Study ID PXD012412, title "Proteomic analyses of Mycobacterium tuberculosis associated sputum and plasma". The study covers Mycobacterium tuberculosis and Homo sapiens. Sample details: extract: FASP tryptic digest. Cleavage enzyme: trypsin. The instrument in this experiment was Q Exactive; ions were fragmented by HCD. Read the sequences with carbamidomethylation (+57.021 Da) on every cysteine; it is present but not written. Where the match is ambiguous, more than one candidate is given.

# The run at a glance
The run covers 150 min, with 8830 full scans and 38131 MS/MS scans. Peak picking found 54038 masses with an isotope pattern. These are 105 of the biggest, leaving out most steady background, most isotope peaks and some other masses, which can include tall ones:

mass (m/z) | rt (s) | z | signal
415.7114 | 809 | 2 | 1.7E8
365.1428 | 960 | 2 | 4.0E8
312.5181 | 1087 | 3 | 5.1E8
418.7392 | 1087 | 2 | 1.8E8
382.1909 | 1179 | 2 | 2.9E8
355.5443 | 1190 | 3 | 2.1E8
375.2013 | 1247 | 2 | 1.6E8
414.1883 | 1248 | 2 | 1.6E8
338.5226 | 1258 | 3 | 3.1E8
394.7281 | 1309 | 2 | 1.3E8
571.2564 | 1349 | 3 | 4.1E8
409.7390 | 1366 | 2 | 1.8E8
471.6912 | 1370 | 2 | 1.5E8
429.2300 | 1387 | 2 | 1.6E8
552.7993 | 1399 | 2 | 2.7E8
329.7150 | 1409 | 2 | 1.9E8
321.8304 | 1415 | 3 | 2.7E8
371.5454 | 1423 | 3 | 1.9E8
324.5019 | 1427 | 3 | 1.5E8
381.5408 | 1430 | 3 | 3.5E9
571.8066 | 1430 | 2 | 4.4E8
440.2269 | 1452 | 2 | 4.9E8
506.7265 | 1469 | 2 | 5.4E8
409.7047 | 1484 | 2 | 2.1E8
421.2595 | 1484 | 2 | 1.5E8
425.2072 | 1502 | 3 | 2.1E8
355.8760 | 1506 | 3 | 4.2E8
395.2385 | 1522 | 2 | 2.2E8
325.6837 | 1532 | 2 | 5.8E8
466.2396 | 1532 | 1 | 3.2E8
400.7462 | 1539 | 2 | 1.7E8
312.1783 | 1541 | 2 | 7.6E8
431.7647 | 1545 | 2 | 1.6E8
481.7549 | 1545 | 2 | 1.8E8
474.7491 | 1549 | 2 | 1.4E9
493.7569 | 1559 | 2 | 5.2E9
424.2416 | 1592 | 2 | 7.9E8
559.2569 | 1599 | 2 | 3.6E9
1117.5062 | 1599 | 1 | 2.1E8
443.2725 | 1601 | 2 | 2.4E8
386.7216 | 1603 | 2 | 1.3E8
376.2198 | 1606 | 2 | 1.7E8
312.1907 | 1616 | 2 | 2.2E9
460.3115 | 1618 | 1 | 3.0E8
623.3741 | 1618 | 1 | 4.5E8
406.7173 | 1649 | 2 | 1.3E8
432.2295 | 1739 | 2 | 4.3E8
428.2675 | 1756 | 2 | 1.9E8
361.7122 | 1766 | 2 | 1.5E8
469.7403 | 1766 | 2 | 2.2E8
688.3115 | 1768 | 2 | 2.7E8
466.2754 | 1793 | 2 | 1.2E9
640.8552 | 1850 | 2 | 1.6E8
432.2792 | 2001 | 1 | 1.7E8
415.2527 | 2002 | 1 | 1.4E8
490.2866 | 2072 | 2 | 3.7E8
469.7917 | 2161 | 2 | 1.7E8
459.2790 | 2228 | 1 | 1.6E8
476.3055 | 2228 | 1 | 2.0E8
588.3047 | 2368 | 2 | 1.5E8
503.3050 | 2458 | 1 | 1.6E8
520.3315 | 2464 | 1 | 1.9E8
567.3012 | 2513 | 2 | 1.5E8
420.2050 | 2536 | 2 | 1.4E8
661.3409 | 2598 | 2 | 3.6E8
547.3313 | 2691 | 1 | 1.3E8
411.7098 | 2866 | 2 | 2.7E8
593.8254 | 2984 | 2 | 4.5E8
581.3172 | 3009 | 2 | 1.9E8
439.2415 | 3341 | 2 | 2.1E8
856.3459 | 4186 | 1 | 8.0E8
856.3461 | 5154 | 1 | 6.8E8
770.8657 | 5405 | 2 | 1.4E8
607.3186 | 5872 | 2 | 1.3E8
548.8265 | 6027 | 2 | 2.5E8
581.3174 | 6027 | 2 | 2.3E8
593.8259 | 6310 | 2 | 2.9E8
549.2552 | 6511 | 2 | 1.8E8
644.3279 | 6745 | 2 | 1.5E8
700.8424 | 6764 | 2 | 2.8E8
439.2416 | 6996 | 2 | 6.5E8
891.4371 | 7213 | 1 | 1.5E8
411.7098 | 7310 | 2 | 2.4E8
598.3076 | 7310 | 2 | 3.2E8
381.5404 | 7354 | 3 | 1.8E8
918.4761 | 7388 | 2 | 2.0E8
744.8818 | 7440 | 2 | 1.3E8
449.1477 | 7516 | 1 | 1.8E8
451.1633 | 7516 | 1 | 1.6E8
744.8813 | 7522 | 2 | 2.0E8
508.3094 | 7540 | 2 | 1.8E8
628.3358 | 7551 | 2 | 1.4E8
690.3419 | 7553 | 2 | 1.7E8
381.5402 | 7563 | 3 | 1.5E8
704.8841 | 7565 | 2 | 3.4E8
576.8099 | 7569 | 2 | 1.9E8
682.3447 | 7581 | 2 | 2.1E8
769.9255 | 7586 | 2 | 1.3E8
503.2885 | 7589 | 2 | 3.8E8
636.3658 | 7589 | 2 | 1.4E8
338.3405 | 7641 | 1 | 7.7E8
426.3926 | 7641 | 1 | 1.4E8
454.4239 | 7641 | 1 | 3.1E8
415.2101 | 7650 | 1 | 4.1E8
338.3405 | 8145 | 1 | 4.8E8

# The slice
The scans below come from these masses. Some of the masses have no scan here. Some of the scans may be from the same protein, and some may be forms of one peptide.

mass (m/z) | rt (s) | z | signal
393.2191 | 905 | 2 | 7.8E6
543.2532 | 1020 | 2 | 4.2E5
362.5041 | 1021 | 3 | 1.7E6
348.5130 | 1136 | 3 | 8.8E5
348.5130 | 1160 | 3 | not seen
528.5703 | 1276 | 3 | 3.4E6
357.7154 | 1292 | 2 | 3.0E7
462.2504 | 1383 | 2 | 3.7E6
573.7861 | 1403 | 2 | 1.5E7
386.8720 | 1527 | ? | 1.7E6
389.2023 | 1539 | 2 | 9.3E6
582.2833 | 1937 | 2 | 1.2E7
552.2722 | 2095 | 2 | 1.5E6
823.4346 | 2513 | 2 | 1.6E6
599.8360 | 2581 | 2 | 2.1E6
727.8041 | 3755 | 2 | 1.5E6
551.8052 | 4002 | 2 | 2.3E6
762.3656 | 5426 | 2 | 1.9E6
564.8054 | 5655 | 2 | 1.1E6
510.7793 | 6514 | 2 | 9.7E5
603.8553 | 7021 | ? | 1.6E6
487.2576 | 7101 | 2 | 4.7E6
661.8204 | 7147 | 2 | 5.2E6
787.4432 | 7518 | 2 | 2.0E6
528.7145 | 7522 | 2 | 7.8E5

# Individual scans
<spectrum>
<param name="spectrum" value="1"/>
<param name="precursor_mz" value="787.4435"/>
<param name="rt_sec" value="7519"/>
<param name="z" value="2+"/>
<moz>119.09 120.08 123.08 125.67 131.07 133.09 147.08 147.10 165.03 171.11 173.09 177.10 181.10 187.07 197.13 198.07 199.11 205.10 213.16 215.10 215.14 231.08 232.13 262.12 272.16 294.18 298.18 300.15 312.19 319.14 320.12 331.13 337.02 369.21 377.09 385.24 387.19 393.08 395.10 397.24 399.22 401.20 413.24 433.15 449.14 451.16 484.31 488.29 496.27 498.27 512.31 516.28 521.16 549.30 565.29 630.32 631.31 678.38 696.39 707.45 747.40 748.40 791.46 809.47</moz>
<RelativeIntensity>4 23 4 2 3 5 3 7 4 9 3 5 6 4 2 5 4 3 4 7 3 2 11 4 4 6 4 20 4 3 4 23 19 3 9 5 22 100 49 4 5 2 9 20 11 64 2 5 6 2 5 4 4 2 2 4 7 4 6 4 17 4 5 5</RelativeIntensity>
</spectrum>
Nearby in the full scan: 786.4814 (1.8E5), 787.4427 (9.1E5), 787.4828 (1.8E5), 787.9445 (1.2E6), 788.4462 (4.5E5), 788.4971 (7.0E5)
Leading candidate: LGEIVTTIPTIGFNV, high
Source protein: ADP-ribosylation factor 4 (ARF4, P18085) (or a close relative)
Peak identities: immonium F (120.08), b2 (171.11), y2-NH3 (215.10), y2 (232.13), a3 (272.16), b3 (300.15), a4 (385.24), b4 (413.24), a5 (484.31), b5 (512.31), y5 (549.30), b7-H2O (696.39), y7 (747.40), b8-H2O (809.47)

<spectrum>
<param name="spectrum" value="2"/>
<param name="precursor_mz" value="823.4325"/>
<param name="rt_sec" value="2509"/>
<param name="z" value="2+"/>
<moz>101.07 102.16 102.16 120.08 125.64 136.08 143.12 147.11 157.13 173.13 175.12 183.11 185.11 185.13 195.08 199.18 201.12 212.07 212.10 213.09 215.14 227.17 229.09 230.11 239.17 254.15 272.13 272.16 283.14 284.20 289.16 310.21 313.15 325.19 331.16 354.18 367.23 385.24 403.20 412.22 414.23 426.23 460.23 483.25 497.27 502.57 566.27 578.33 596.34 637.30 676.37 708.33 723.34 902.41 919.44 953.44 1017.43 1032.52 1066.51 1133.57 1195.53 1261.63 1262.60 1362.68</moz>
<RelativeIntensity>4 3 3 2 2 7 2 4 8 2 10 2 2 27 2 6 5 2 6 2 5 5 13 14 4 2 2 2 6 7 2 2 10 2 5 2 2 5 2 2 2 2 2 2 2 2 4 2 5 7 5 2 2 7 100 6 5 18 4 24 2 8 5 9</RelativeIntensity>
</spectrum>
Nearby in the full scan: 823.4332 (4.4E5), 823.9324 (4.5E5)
Leading candidate: IAVTQTLPNAAYNNR, high
Source protein: Olfactomedin-4 (OLFM4, Q6UX06)
Peak identities: immonium Q (101.07), immonium Y (136.08), a2 (157.13), int VT-CO (173.13), y1 (175.12), int VT-H2O (183.11), b2 (185.13), int VT (201.12), int PN (212.10), int TL (215.14), int NN (229.09), int TQ (230.11), y2-NH3 (272.13), int PNA (283.14), b3 (284.20), y2 (289.16), int TQT-H2O (313.15), int LPN (325.19), int TQT (331.16), int PNAA (354.18), b4-H2O (367.23), b4 (385.24), y3 (403.20), int TLPN (426.23), y8²⁺ (460.23), y4 (566.27), b6-H2O (596.34), y5 (637.30), y6 (708.33), y8-NH3 (902.41), y8 (919.44), y9 (1032.52), y10 (1133.57), y11 (1261.63), y12 (1362.68)

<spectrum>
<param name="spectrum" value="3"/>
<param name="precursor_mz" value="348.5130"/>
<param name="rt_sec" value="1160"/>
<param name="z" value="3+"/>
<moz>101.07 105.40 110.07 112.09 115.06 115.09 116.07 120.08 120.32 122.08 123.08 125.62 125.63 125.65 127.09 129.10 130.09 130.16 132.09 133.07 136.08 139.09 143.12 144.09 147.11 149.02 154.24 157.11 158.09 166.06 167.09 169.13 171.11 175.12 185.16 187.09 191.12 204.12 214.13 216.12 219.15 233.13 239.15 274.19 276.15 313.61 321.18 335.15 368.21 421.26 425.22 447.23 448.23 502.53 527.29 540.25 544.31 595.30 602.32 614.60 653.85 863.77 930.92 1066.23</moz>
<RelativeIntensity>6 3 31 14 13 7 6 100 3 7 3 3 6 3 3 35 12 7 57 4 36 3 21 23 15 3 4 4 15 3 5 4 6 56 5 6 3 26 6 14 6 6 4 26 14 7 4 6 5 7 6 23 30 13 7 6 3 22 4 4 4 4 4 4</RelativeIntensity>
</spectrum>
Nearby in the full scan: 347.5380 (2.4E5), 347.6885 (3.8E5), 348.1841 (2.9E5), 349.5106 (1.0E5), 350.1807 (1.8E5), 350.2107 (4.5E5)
Leading candidate: RGPGGDPPYK, fairly high
Source protein: Mucin-5B (MUC5B, Q9HC84)
Peak identities: immonium R-NH3 (112.09), y1-H2O (129.10), y1-NH3 (130.09), immonium Y (136.08), y1 (147.11), y3²⁺ (204.12), b2 (214.13), b4 (368.21), b5 (425.22), b6 (540.25)

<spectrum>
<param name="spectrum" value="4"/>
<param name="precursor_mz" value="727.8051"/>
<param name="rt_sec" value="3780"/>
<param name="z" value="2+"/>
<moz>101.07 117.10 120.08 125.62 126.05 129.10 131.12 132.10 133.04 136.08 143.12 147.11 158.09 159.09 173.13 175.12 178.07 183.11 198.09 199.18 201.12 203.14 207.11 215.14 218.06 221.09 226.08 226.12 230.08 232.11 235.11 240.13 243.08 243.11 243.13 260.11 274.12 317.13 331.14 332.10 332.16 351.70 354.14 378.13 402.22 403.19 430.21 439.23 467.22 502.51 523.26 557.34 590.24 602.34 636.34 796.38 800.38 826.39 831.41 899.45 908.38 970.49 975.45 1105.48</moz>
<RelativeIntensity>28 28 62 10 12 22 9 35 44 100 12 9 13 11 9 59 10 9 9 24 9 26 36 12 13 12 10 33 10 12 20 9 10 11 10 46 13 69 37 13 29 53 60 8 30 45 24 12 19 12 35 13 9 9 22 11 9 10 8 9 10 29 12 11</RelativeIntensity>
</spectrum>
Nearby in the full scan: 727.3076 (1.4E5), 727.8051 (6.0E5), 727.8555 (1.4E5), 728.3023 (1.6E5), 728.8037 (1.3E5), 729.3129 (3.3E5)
Leading candidate: VCGLCGNFDDNAI, high
Source protein: Mucin-5B (MUC5B, Q9HC84)
Peak identities: immonium F (120.08), y1 (132.10), immonium C(cam) (133.04), y2 (203.14), a2 (232.11), b2 (260.11), b3 (317.13), int CGL (331.14), int CGN (332.10), int FDD (378.13), a4 (402.22), b4 (430.21), b5 (590.24), b8 (908.38)

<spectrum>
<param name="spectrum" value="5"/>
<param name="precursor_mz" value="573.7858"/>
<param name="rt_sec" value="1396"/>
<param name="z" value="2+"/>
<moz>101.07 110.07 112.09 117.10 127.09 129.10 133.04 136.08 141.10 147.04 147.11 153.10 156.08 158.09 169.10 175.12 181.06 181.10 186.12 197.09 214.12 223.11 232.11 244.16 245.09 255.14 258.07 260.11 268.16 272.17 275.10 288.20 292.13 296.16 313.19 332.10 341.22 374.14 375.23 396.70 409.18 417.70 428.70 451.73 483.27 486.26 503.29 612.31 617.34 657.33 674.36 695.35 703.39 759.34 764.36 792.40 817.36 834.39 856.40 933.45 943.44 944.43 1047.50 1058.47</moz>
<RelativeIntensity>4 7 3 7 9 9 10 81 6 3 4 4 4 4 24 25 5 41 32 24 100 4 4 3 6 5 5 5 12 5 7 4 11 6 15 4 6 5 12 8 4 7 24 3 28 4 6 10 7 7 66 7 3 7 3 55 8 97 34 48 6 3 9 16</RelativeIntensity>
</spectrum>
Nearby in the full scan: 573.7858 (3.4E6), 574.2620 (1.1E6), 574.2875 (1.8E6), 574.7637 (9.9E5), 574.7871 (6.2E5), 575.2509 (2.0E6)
Leading candidate: VNVCGNQSIR, high
Source protein: Eosinophil cationic protein (RNASE3, P12724)
Peak identities: immonium Q (101.07), immonium R-NH3 (112.09), immonium C(cam) (133.04), y1-NH3 (158.09), y1 (175.12), a2 (186.12), b2-NH3 (197.09), b2 (214.12), int VC-CO (232.11), int VC (260.11), y2 (288.20), b3-NH3 (296.16), b3 (313.19), int CGN (332.10), y3 (375.23), y7-NH3²⁺ (409.18), y7²⁺ (417.70), y4-NH3 (486.26), y4 (503.29), y5 (617.34), y6-NH3 (657.33), y6 (674.36), y7-NH3 (817.36), y7 (834.39), y8 (933.45), y9 (1047.50)

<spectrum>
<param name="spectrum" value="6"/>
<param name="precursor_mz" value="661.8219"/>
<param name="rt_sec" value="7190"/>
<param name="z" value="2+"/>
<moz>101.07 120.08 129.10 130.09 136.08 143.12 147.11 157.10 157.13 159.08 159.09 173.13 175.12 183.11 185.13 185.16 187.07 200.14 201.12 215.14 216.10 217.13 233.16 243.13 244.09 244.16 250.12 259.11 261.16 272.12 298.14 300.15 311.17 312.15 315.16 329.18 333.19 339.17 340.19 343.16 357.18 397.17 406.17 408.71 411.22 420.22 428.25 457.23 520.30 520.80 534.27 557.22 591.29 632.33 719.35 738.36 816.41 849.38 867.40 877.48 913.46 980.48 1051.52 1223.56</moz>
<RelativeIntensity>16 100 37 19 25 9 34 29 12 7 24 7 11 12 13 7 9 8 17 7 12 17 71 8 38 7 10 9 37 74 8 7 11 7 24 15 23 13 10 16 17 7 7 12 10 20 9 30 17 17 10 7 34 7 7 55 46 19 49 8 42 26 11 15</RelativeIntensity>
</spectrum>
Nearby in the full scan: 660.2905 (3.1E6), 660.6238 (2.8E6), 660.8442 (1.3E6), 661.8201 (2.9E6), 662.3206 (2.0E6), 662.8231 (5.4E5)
Leading candidate: VGDALEFGNSWK, high
Source protein: Mucin-5B (MUC5B, Q9HC84)
Peak identities: immonium F (120.08), a2 (129.10), y1-NH3 (130.09), y1 (147.11), b2 (157.10), int AL-CO (157.13), int DA-CO (159.08), immonium W (159.09), int AL (185.13), int DA (187.07), int GDA (244.09), int GNS (259.11), b3 (272.12), int DAL (300.15), a4 (315.16), y2 (333.19), b4 (343.16), int GDAL (357.18), int FGNS (406.17), y3 (420.22), y4 (534.27), y5 (591.29), y6 (738.36), y7-H2O (849.38), y7 (867.40), y8 (980.48), y9 (1051.52), y11 (1223.56)

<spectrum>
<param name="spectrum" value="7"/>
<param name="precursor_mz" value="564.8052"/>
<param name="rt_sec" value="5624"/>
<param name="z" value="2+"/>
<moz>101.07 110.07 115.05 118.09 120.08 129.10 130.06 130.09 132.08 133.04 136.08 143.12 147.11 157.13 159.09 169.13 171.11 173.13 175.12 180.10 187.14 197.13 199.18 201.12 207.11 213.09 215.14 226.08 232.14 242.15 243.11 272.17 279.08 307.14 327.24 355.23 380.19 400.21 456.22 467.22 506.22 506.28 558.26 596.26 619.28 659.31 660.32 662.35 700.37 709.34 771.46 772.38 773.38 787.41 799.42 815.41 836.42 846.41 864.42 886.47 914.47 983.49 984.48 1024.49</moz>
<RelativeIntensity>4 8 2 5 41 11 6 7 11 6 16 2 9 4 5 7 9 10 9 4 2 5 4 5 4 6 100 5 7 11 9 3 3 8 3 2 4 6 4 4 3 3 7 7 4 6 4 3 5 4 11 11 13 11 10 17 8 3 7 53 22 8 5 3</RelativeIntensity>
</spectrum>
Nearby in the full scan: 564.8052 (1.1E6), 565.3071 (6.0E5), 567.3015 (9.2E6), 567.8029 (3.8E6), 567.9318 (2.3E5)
Leading candidate: DSPRYPVVPV, high
Source protein: Eosinophil cationic protein (RNASE3, P12724)
Peak identities: y1 (118.09), immonium Y (136.08), y2-H2O (197.13), y2 (215.14), b4 (456.22), b5 (619.28), a7 (787.41), b7 (815.41), a8 (886.47), b8 (914.47)

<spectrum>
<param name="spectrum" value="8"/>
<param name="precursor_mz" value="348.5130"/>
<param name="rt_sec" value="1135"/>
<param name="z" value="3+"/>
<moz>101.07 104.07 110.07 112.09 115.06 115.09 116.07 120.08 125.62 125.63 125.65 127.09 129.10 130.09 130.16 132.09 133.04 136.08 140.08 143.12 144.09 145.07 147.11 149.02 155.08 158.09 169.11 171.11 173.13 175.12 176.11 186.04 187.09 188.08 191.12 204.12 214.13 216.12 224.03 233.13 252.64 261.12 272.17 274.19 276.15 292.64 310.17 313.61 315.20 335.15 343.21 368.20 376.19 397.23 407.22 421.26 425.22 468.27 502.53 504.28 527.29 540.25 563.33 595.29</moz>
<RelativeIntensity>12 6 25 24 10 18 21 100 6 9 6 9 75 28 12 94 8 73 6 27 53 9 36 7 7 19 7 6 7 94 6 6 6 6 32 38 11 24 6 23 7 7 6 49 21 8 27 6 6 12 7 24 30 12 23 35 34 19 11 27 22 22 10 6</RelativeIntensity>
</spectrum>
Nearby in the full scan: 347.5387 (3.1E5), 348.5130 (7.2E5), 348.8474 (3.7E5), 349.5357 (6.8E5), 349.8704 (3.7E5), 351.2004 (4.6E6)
The same precursor as scan 3 and at about the same time. The peaks in common include that scan's b2, b4, b5, b6, y1 and y3²⁺.
Leading candidate: RGPGGDPPYK, high
Source protein: Mucin-5B (MUC5B, Q9HC84)
Peak identities: immonium R-NH3 (112.09), y1-H2O (129.10), y1-NH3 (130.09), immonium Y (136.08), y1 (147.11), y3²⁺ (204.12), b2 (214.13), y4²⁺ (252.64), y2 (310.17), b4 (368.20), a5 (397.23), y3 (407.22), b5 (425.22), y4 (504.28), b6 (540.25)

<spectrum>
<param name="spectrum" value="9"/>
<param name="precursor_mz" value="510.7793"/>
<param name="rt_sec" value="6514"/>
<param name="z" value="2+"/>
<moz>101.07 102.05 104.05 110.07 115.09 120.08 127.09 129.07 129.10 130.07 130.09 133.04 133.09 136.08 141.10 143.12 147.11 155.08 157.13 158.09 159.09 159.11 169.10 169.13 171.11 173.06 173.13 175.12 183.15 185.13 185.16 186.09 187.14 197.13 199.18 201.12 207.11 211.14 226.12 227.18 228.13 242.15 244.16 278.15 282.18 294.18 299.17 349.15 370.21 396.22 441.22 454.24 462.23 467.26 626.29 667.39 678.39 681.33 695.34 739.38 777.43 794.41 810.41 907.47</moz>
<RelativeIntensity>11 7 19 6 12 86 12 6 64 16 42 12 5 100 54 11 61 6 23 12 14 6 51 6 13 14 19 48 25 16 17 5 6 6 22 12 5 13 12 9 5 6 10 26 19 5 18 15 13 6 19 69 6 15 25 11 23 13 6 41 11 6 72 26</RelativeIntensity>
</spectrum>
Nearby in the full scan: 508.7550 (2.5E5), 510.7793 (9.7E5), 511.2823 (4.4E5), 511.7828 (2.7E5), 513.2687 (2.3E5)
Leading candidate: IPALNAYMK, high
Source protein: Neutrophil cytosol factor 4 (NCF4, Q15080)
Peak identities: immonium M (104.05), y1-H2O (129.10), y1-NH3 (130.09), immonium Y (136.08), int PA-CO (141.10), y1 (147.11), int AL-CO (157.13), int NA-CO (158.09), int PA (169.10), a2 (183.15), int AL (185.13), int NA (186.09), b2 (211.14), int LN (228.13), y2 (278.15), b3 (282.18), int ALN (299.17), int NAY (349.15), int ALNA (370.21), int PALN (396.22), y3 (441.22), y8²⁺ (454.24), int LNAY (462.23), int PALNA (467.26), y5 (626.29), y6 (739.38), y7 (810.41), y8 (907.47)

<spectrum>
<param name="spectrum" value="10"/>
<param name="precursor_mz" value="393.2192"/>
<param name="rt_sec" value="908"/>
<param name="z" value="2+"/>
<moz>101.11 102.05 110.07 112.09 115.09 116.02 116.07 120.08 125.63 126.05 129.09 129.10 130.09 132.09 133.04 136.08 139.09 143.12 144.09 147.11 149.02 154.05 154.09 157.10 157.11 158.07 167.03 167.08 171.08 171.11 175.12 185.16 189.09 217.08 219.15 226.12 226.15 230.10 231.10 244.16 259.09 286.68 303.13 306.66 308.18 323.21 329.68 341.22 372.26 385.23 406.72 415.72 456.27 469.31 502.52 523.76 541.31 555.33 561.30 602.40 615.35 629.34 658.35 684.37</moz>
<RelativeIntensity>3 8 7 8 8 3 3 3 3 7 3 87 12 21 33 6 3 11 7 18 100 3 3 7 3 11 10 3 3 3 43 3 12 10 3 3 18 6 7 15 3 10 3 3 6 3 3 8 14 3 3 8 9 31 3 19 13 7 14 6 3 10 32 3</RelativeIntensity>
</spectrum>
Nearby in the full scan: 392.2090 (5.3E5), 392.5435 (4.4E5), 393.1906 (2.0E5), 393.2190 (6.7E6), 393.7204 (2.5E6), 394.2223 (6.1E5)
Leading candidate: GVCPPKK, fairly high
Source protein: Antileukoproteinase (SLPI, P03973)
Peak identities: immonium K (101.11), a2 (129.10), y1-NH3 (130.09), immonium C(cam) (133.04), b2-H2O (139.09), y1 (147.11), b2 (157.10), y5-NH3²⁺ (306.66), int PPK (323.21), y3 (372.26), y4 (469.31), y5 (629.34)

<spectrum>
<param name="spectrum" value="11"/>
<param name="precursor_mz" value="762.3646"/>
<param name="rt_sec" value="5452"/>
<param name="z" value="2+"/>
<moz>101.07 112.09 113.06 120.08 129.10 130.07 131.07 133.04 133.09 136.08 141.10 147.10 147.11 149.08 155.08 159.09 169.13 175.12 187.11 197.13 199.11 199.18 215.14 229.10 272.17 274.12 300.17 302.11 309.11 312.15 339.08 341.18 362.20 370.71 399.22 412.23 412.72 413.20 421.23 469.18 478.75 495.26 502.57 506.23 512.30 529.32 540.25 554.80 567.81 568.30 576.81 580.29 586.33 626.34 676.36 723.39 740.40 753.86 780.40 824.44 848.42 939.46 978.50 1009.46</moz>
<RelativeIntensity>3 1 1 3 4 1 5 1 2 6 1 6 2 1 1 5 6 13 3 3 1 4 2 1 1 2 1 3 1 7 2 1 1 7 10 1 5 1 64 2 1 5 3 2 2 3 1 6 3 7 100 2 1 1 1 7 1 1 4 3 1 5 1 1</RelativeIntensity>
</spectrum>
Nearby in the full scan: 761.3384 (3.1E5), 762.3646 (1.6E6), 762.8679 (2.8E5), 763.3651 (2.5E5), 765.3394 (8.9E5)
Leading candidate: not identified

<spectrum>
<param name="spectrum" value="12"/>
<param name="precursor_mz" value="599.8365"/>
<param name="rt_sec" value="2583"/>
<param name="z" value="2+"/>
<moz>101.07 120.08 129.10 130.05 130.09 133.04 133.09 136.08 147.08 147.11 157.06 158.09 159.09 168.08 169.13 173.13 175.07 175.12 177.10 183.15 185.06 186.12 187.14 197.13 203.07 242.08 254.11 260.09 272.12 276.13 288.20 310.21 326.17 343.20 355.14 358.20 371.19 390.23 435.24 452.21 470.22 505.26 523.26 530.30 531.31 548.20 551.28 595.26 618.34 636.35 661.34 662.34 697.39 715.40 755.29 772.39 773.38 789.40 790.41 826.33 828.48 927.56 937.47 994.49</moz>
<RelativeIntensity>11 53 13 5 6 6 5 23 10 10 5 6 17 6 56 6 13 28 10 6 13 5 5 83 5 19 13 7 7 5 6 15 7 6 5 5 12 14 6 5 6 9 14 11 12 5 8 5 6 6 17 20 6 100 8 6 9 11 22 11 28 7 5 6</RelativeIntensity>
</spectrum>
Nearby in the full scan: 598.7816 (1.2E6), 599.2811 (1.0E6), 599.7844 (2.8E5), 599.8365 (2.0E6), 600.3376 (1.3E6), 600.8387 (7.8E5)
Leading candidate: SSPVIPLDGSVK, high
Source protein: Immunoglobulin alpha Fc receptor (FCAR, P24071)
Peak identities: y1-H2O (129.10), y1-NH3 (130.09), a2 (147.08), y1 (147.11), b2-H2O (157.06), b2 (175.07), b3-H2O (254.11), b3 (272.12), int PVI (310.21), int PLD (326.17), y7²⁺ (358.20), b4 (371.19), y4 (390.23), int PLDGS (470.22), y5 (505.26), y6 (618.34), y7-H2O (697.39), y7 (715.40), y8 (828.48), y9 (927.56)
Probable second peptide in the scan: DSGFQMNQLR (2+), giving y1 (175.12), b2 (203.07), b3 (260.09), y2 (288.20), y4 (530.30), y5 (661.34), y6 (789.40)

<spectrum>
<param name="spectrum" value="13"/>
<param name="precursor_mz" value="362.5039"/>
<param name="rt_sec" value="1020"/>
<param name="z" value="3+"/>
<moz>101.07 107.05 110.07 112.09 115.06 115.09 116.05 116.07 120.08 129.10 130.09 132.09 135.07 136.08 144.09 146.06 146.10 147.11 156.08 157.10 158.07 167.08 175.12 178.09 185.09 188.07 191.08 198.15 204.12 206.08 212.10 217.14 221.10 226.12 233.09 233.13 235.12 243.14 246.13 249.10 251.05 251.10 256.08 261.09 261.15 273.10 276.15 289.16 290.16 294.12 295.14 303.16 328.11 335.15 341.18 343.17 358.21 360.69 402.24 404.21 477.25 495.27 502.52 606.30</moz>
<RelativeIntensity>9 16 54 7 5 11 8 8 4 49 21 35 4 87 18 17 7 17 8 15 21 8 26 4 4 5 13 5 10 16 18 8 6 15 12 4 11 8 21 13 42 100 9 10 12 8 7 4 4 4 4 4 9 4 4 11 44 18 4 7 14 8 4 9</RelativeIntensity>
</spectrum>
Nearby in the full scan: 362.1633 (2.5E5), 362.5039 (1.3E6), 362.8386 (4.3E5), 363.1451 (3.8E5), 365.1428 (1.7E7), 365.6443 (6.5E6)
Leading candidate: DYSPQHPNK, high
Source protein: Olfactomedin-4 (OLFM4, Q6UX06)
Peak identities: immonium Q (101.07), immonium H (110.07), y1-H2O (129.10), y1-NH3 (130.09), immonium Y (136.08), y1 (147.11), int SP-CO (157.10), int SP-H2O (167.08), int SP (185.09), int PN (212.10), int PQ (226.12), int HP (235.12), y2-H2O (243.14), a2 (251.10), b2-H2O (261.09), y2 (261.15), y3-NH3 (341.18), y3 (358.21), y6²⁺ (360.69), y7²⁺ (404.21), y4-H2O (477.25), y4 (495.27), y5-NH3 (606.30)

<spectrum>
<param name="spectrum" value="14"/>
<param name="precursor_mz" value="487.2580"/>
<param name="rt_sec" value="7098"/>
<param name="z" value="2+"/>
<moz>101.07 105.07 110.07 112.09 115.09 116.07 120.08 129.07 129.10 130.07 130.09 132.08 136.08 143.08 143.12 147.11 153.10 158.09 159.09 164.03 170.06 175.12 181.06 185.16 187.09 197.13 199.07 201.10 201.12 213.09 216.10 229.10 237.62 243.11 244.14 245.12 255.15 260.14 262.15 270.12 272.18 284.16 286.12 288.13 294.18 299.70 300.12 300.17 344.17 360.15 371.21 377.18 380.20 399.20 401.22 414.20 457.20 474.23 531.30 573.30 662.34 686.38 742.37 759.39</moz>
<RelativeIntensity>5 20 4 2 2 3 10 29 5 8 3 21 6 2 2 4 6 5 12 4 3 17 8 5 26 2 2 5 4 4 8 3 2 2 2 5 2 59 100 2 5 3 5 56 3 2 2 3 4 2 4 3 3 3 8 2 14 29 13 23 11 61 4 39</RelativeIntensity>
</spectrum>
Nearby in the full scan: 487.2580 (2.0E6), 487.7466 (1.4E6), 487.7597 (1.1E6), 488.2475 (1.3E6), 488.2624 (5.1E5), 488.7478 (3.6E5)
Leading candidate: TWLVPDSR, high
Source protein: Mucin-5B (MUC5B, Q9HC84)
Peak identities: immonium R-NH3 (112.09), y1-NH3 (158.09), immonium W (159.09), y1 (175.12), int VP (197.13), int PD (213.09), y4²⁺ (237.62), y2-H2O (244.14), y2-NH3 (245.12), a2 (260.14), y2 (262.15), b2-H2O (270.12), int WL-CO (272.18), b2 (288.13), int PDS (300.12), int WL (300.17), y3-NH3 (360.15), y3 (377.18), b3 (401.22), y4-NH3 (457.20), y4 (474.23), y5 (573.30), y6 (686.38)

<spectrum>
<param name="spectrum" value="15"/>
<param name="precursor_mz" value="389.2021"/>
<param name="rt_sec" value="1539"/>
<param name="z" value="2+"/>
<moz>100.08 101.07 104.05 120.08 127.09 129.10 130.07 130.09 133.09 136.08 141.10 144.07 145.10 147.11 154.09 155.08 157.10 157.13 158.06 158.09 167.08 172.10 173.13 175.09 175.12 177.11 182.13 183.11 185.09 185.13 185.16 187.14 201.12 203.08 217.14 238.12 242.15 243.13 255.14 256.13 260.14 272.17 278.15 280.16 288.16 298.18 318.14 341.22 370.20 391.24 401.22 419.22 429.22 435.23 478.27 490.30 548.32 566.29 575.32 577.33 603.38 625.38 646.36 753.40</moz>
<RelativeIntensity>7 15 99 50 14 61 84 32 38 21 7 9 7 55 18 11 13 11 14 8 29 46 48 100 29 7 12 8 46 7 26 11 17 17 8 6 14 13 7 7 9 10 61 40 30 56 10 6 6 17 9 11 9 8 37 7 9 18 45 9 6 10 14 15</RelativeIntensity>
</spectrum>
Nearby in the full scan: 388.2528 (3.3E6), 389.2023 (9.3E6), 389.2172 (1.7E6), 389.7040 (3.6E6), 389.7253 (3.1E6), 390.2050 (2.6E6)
Leading candidate: MAPSIMK, high
Source protein: Syntenin-1 (SDCBP, O00560)
Peak identities: immonium M (104.05), y1-H2O (129.10), y1-NH3 (130.09), y1 (147.11), a2 (175.09), b2 (203.08), int APS-H2O (238.12), int APS (256.13), y2-H2O (260.14), y2 (278.15), int PSI-H2O (280.16), y5²⁺ (288.16), int PSI (298.18), y3 (391.24), int PSIM (429.22), y4 (478.27), y5 (575.32), y6 (646.36)

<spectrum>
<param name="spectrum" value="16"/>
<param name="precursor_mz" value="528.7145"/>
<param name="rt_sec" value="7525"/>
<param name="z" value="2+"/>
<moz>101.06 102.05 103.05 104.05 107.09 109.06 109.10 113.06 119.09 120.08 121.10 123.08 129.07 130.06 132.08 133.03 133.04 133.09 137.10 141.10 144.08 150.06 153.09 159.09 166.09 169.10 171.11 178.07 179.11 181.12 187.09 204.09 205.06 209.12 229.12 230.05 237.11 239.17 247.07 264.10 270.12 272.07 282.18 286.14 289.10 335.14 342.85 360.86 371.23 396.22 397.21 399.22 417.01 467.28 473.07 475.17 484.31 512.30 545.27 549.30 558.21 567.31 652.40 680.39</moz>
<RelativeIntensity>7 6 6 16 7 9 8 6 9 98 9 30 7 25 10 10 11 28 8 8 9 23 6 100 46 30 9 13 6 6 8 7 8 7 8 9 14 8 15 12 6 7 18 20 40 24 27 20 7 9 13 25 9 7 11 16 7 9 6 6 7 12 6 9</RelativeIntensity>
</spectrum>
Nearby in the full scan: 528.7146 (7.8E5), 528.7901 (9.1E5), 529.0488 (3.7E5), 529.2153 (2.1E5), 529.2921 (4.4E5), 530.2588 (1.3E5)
Leading candidate: no peptide assigned

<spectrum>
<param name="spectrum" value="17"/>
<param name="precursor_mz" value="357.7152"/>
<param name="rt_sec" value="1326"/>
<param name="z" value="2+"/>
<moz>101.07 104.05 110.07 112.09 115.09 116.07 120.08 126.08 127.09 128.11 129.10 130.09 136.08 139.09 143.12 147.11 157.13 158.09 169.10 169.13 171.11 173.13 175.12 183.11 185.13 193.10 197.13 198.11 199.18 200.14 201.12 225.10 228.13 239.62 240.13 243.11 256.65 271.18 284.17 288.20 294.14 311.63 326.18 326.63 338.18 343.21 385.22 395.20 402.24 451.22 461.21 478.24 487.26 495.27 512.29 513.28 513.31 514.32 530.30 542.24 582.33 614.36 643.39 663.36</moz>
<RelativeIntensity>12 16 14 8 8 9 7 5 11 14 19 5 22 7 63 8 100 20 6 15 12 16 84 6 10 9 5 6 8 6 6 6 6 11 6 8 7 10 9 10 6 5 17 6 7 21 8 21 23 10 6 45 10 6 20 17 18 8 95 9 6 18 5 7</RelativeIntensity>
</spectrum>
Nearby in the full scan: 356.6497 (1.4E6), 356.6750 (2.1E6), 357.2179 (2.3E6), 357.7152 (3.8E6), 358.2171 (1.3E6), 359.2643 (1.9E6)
Leading candidate: ALGGQLR, very low; else KPGGSLR, very low
Another sequence also explains some of the peaks.
Peak identities, assuming the first: immonium Q (101.07), immonium R-NH3 (112.09), a2 (157.13), y1-NH3 (158.09), y1 (175.12), b2 (185.13), int LGG (228.13), int GGQ (243.11), y2-NH3 (271.18), y2 (288.20), y5-NH3 (513.28), y5 (530.30), y6 (643.39)

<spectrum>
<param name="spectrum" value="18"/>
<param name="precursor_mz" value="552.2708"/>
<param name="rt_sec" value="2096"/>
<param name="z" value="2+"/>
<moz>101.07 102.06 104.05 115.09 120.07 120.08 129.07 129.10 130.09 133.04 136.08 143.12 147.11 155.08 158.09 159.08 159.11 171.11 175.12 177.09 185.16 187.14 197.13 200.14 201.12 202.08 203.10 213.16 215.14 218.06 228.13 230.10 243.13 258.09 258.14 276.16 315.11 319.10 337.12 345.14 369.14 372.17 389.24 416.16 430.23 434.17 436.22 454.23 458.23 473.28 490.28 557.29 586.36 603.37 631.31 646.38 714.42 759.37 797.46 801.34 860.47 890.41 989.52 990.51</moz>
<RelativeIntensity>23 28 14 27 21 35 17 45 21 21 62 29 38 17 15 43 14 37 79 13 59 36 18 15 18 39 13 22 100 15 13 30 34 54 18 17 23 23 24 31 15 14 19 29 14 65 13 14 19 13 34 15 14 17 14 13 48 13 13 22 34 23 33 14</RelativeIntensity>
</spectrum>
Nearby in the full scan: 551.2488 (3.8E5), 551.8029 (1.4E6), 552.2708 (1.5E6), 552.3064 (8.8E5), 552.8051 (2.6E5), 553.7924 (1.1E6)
Leading candidate: IVTENIPCGT, high
Source protein: Mucin-5B (MUC5B, Q9HC84)
Peak identities: y1-H2O (102.06), y1 (120.07), immonium C(cam) (133.04), y2-H2O (159.08), y2 (177.09), a2 (185.16), b2 (213.16), y3-H2O (319.10), y3 (337.12), y4-H2O (416.16), y4 (434.17), b5 (557.29)

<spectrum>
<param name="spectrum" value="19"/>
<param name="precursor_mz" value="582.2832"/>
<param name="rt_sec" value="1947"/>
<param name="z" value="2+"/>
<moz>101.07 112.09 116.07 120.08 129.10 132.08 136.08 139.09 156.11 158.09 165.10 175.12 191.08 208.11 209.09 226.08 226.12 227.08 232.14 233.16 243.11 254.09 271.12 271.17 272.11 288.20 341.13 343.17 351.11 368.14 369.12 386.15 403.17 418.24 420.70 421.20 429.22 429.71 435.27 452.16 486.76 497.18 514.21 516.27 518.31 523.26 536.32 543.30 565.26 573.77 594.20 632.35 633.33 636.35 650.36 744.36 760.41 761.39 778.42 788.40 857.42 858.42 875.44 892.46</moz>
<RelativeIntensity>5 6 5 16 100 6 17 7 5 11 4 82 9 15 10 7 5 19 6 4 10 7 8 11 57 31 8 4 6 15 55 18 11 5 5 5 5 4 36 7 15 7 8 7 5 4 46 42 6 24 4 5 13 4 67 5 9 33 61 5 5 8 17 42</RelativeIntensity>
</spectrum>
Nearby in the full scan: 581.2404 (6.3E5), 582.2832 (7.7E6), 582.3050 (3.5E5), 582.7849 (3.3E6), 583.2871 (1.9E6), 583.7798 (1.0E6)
Leading candidate: no confident match

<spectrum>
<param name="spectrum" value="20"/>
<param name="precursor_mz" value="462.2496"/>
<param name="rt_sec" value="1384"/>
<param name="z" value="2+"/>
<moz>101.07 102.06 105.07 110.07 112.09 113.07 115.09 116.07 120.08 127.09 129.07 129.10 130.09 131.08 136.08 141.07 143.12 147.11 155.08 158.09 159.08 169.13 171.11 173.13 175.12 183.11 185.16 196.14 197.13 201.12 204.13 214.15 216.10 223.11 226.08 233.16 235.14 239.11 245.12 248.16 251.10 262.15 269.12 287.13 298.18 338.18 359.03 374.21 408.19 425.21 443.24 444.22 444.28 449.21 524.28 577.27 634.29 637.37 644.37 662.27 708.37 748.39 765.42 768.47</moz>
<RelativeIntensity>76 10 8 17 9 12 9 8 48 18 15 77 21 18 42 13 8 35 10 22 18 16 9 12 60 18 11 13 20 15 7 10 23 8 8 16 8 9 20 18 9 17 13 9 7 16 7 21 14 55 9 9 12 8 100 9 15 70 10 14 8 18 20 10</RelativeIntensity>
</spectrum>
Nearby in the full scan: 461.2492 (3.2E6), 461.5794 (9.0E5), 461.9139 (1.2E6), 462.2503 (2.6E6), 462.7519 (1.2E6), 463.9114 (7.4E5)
Leading candidate: KSPSVYSR, high
Source protein: Claudin-8 (CLDN8, P56748)
Peak identities: immonium R-NH3 (112.09), immonium Y (136.08), y1-NH3 (158.09), y1 (175.12), y2-NH3 (245.12), y2 (262.15), y3-NH3 (408.19), y3 (425.21), y4 (524.28)

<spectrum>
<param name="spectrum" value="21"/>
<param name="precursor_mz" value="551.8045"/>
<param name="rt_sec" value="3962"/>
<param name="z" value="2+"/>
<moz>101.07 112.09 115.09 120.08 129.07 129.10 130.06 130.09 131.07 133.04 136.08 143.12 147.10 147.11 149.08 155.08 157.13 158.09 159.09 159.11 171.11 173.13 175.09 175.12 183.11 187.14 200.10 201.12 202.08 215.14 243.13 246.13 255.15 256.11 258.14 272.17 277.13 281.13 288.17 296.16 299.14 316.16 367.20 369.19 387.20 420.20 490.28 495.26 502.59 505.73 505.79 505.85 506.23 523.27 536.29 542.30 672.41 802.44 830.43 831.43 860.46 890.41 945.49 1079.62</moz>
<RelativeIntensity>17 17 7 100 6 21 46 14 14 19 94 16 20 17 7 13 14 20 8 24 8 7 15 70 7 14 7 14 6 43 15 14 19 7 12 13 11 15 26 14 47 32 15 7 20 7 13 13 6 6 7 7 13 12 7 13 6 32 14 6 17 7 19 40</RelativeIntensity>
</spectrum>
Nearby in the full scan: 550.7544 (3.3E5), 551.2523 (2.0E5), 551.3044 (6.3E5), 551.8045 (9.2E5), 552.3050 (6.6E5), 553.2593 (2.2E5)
Leading candidate: ITMTIRDRP, low; else IEEQLTLEK, very low
Another sequence also explains some of the peaks.
Source protein: Syntenin-1 (SDCBP, O00560), if the peptide is right
Peak identities, assuming the first: immonium R-NH3 (112.09), a2 (187.14), b2 (215.14), y2-NH3 (255.15), y2 (272.17), y3-H2O (369.19), y3 (387.20), y8²⁺ (495.26), b5-H2O (542.30), b7 (831.43)

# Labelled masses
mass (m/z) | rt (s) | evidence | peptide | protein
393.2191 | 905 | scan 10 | GVCPPKK | SLPI
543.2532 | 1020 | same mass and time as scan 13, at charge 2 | DYSPQHPNK | OLFM4
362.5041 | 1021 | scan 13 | DYSPQHPNK | OLFM4
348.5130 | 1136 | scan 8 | RGPGGDPPYK | MUC5B
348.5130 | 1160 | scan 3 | RGPGGDPPYK | MUC5B
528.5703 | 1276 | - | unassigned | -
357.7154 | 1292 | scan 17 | ALGGQLR (only a guess) | -
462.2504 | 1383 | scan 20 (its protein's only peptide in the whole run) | KSPSVYSR | CLDN8 (rests on one peptide)
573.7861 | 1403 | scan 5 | VNVCGNQSIR | RNASE3
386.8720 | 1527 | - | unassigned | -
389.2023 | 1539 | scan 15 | MAPSIMK | SDCBP
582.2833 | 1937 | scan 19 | unassigned | -
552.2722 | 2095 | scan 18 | IVTENIPCGT | MUC5B
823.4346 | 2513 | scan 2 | IAVTQTLPNAAYNNR | OLFM4
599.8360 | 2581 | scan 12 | SSPVIPLDGSVK | FCAR
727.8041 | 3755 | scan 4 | VCGLCGNFDDNAI | MUC5B
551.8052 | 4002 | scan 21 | ITMTIRDRP (only a guess) | SDCBP, if the peptide is right
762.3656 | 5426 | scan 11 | unassigned | -
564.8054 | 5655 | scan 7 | DSPRYPVVPV | RNASE3
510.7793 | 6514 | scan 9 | IPALNAYMK | NCF4
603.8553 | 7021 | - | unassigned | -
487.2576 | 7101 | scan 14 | TWLVPDSR | MUC5B
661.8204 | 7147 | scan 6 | VGDALEFGNSWK | MUC5B
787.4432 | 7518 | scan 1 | LGEIVTTIPTIGFNV | ARF4 (or a close relative)
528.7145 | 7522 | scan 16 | unassigned | -

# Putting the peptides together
- Scans 2 and 13: 2 peptides of Olfactomedin-4 (OLFM4, Q6UX06). These scans cover residues 277-285 and 358-372 of its 510 residues.
- Scans 3, 4, 6, 8, 14 and 18: 5 peptides of Mucin-5B (MUC5B, Q9HC84). These scans cover residues 937-946, 976-985, 1022-1034, 1045-1056 and 5249-5256 of its 5762 residues.
- Scans 5 and 7: 2 peptides of Eosinophil cationic protein (RNASE3, P12724). These scans cover residues 79-88 and 145-154 of its 160 residues.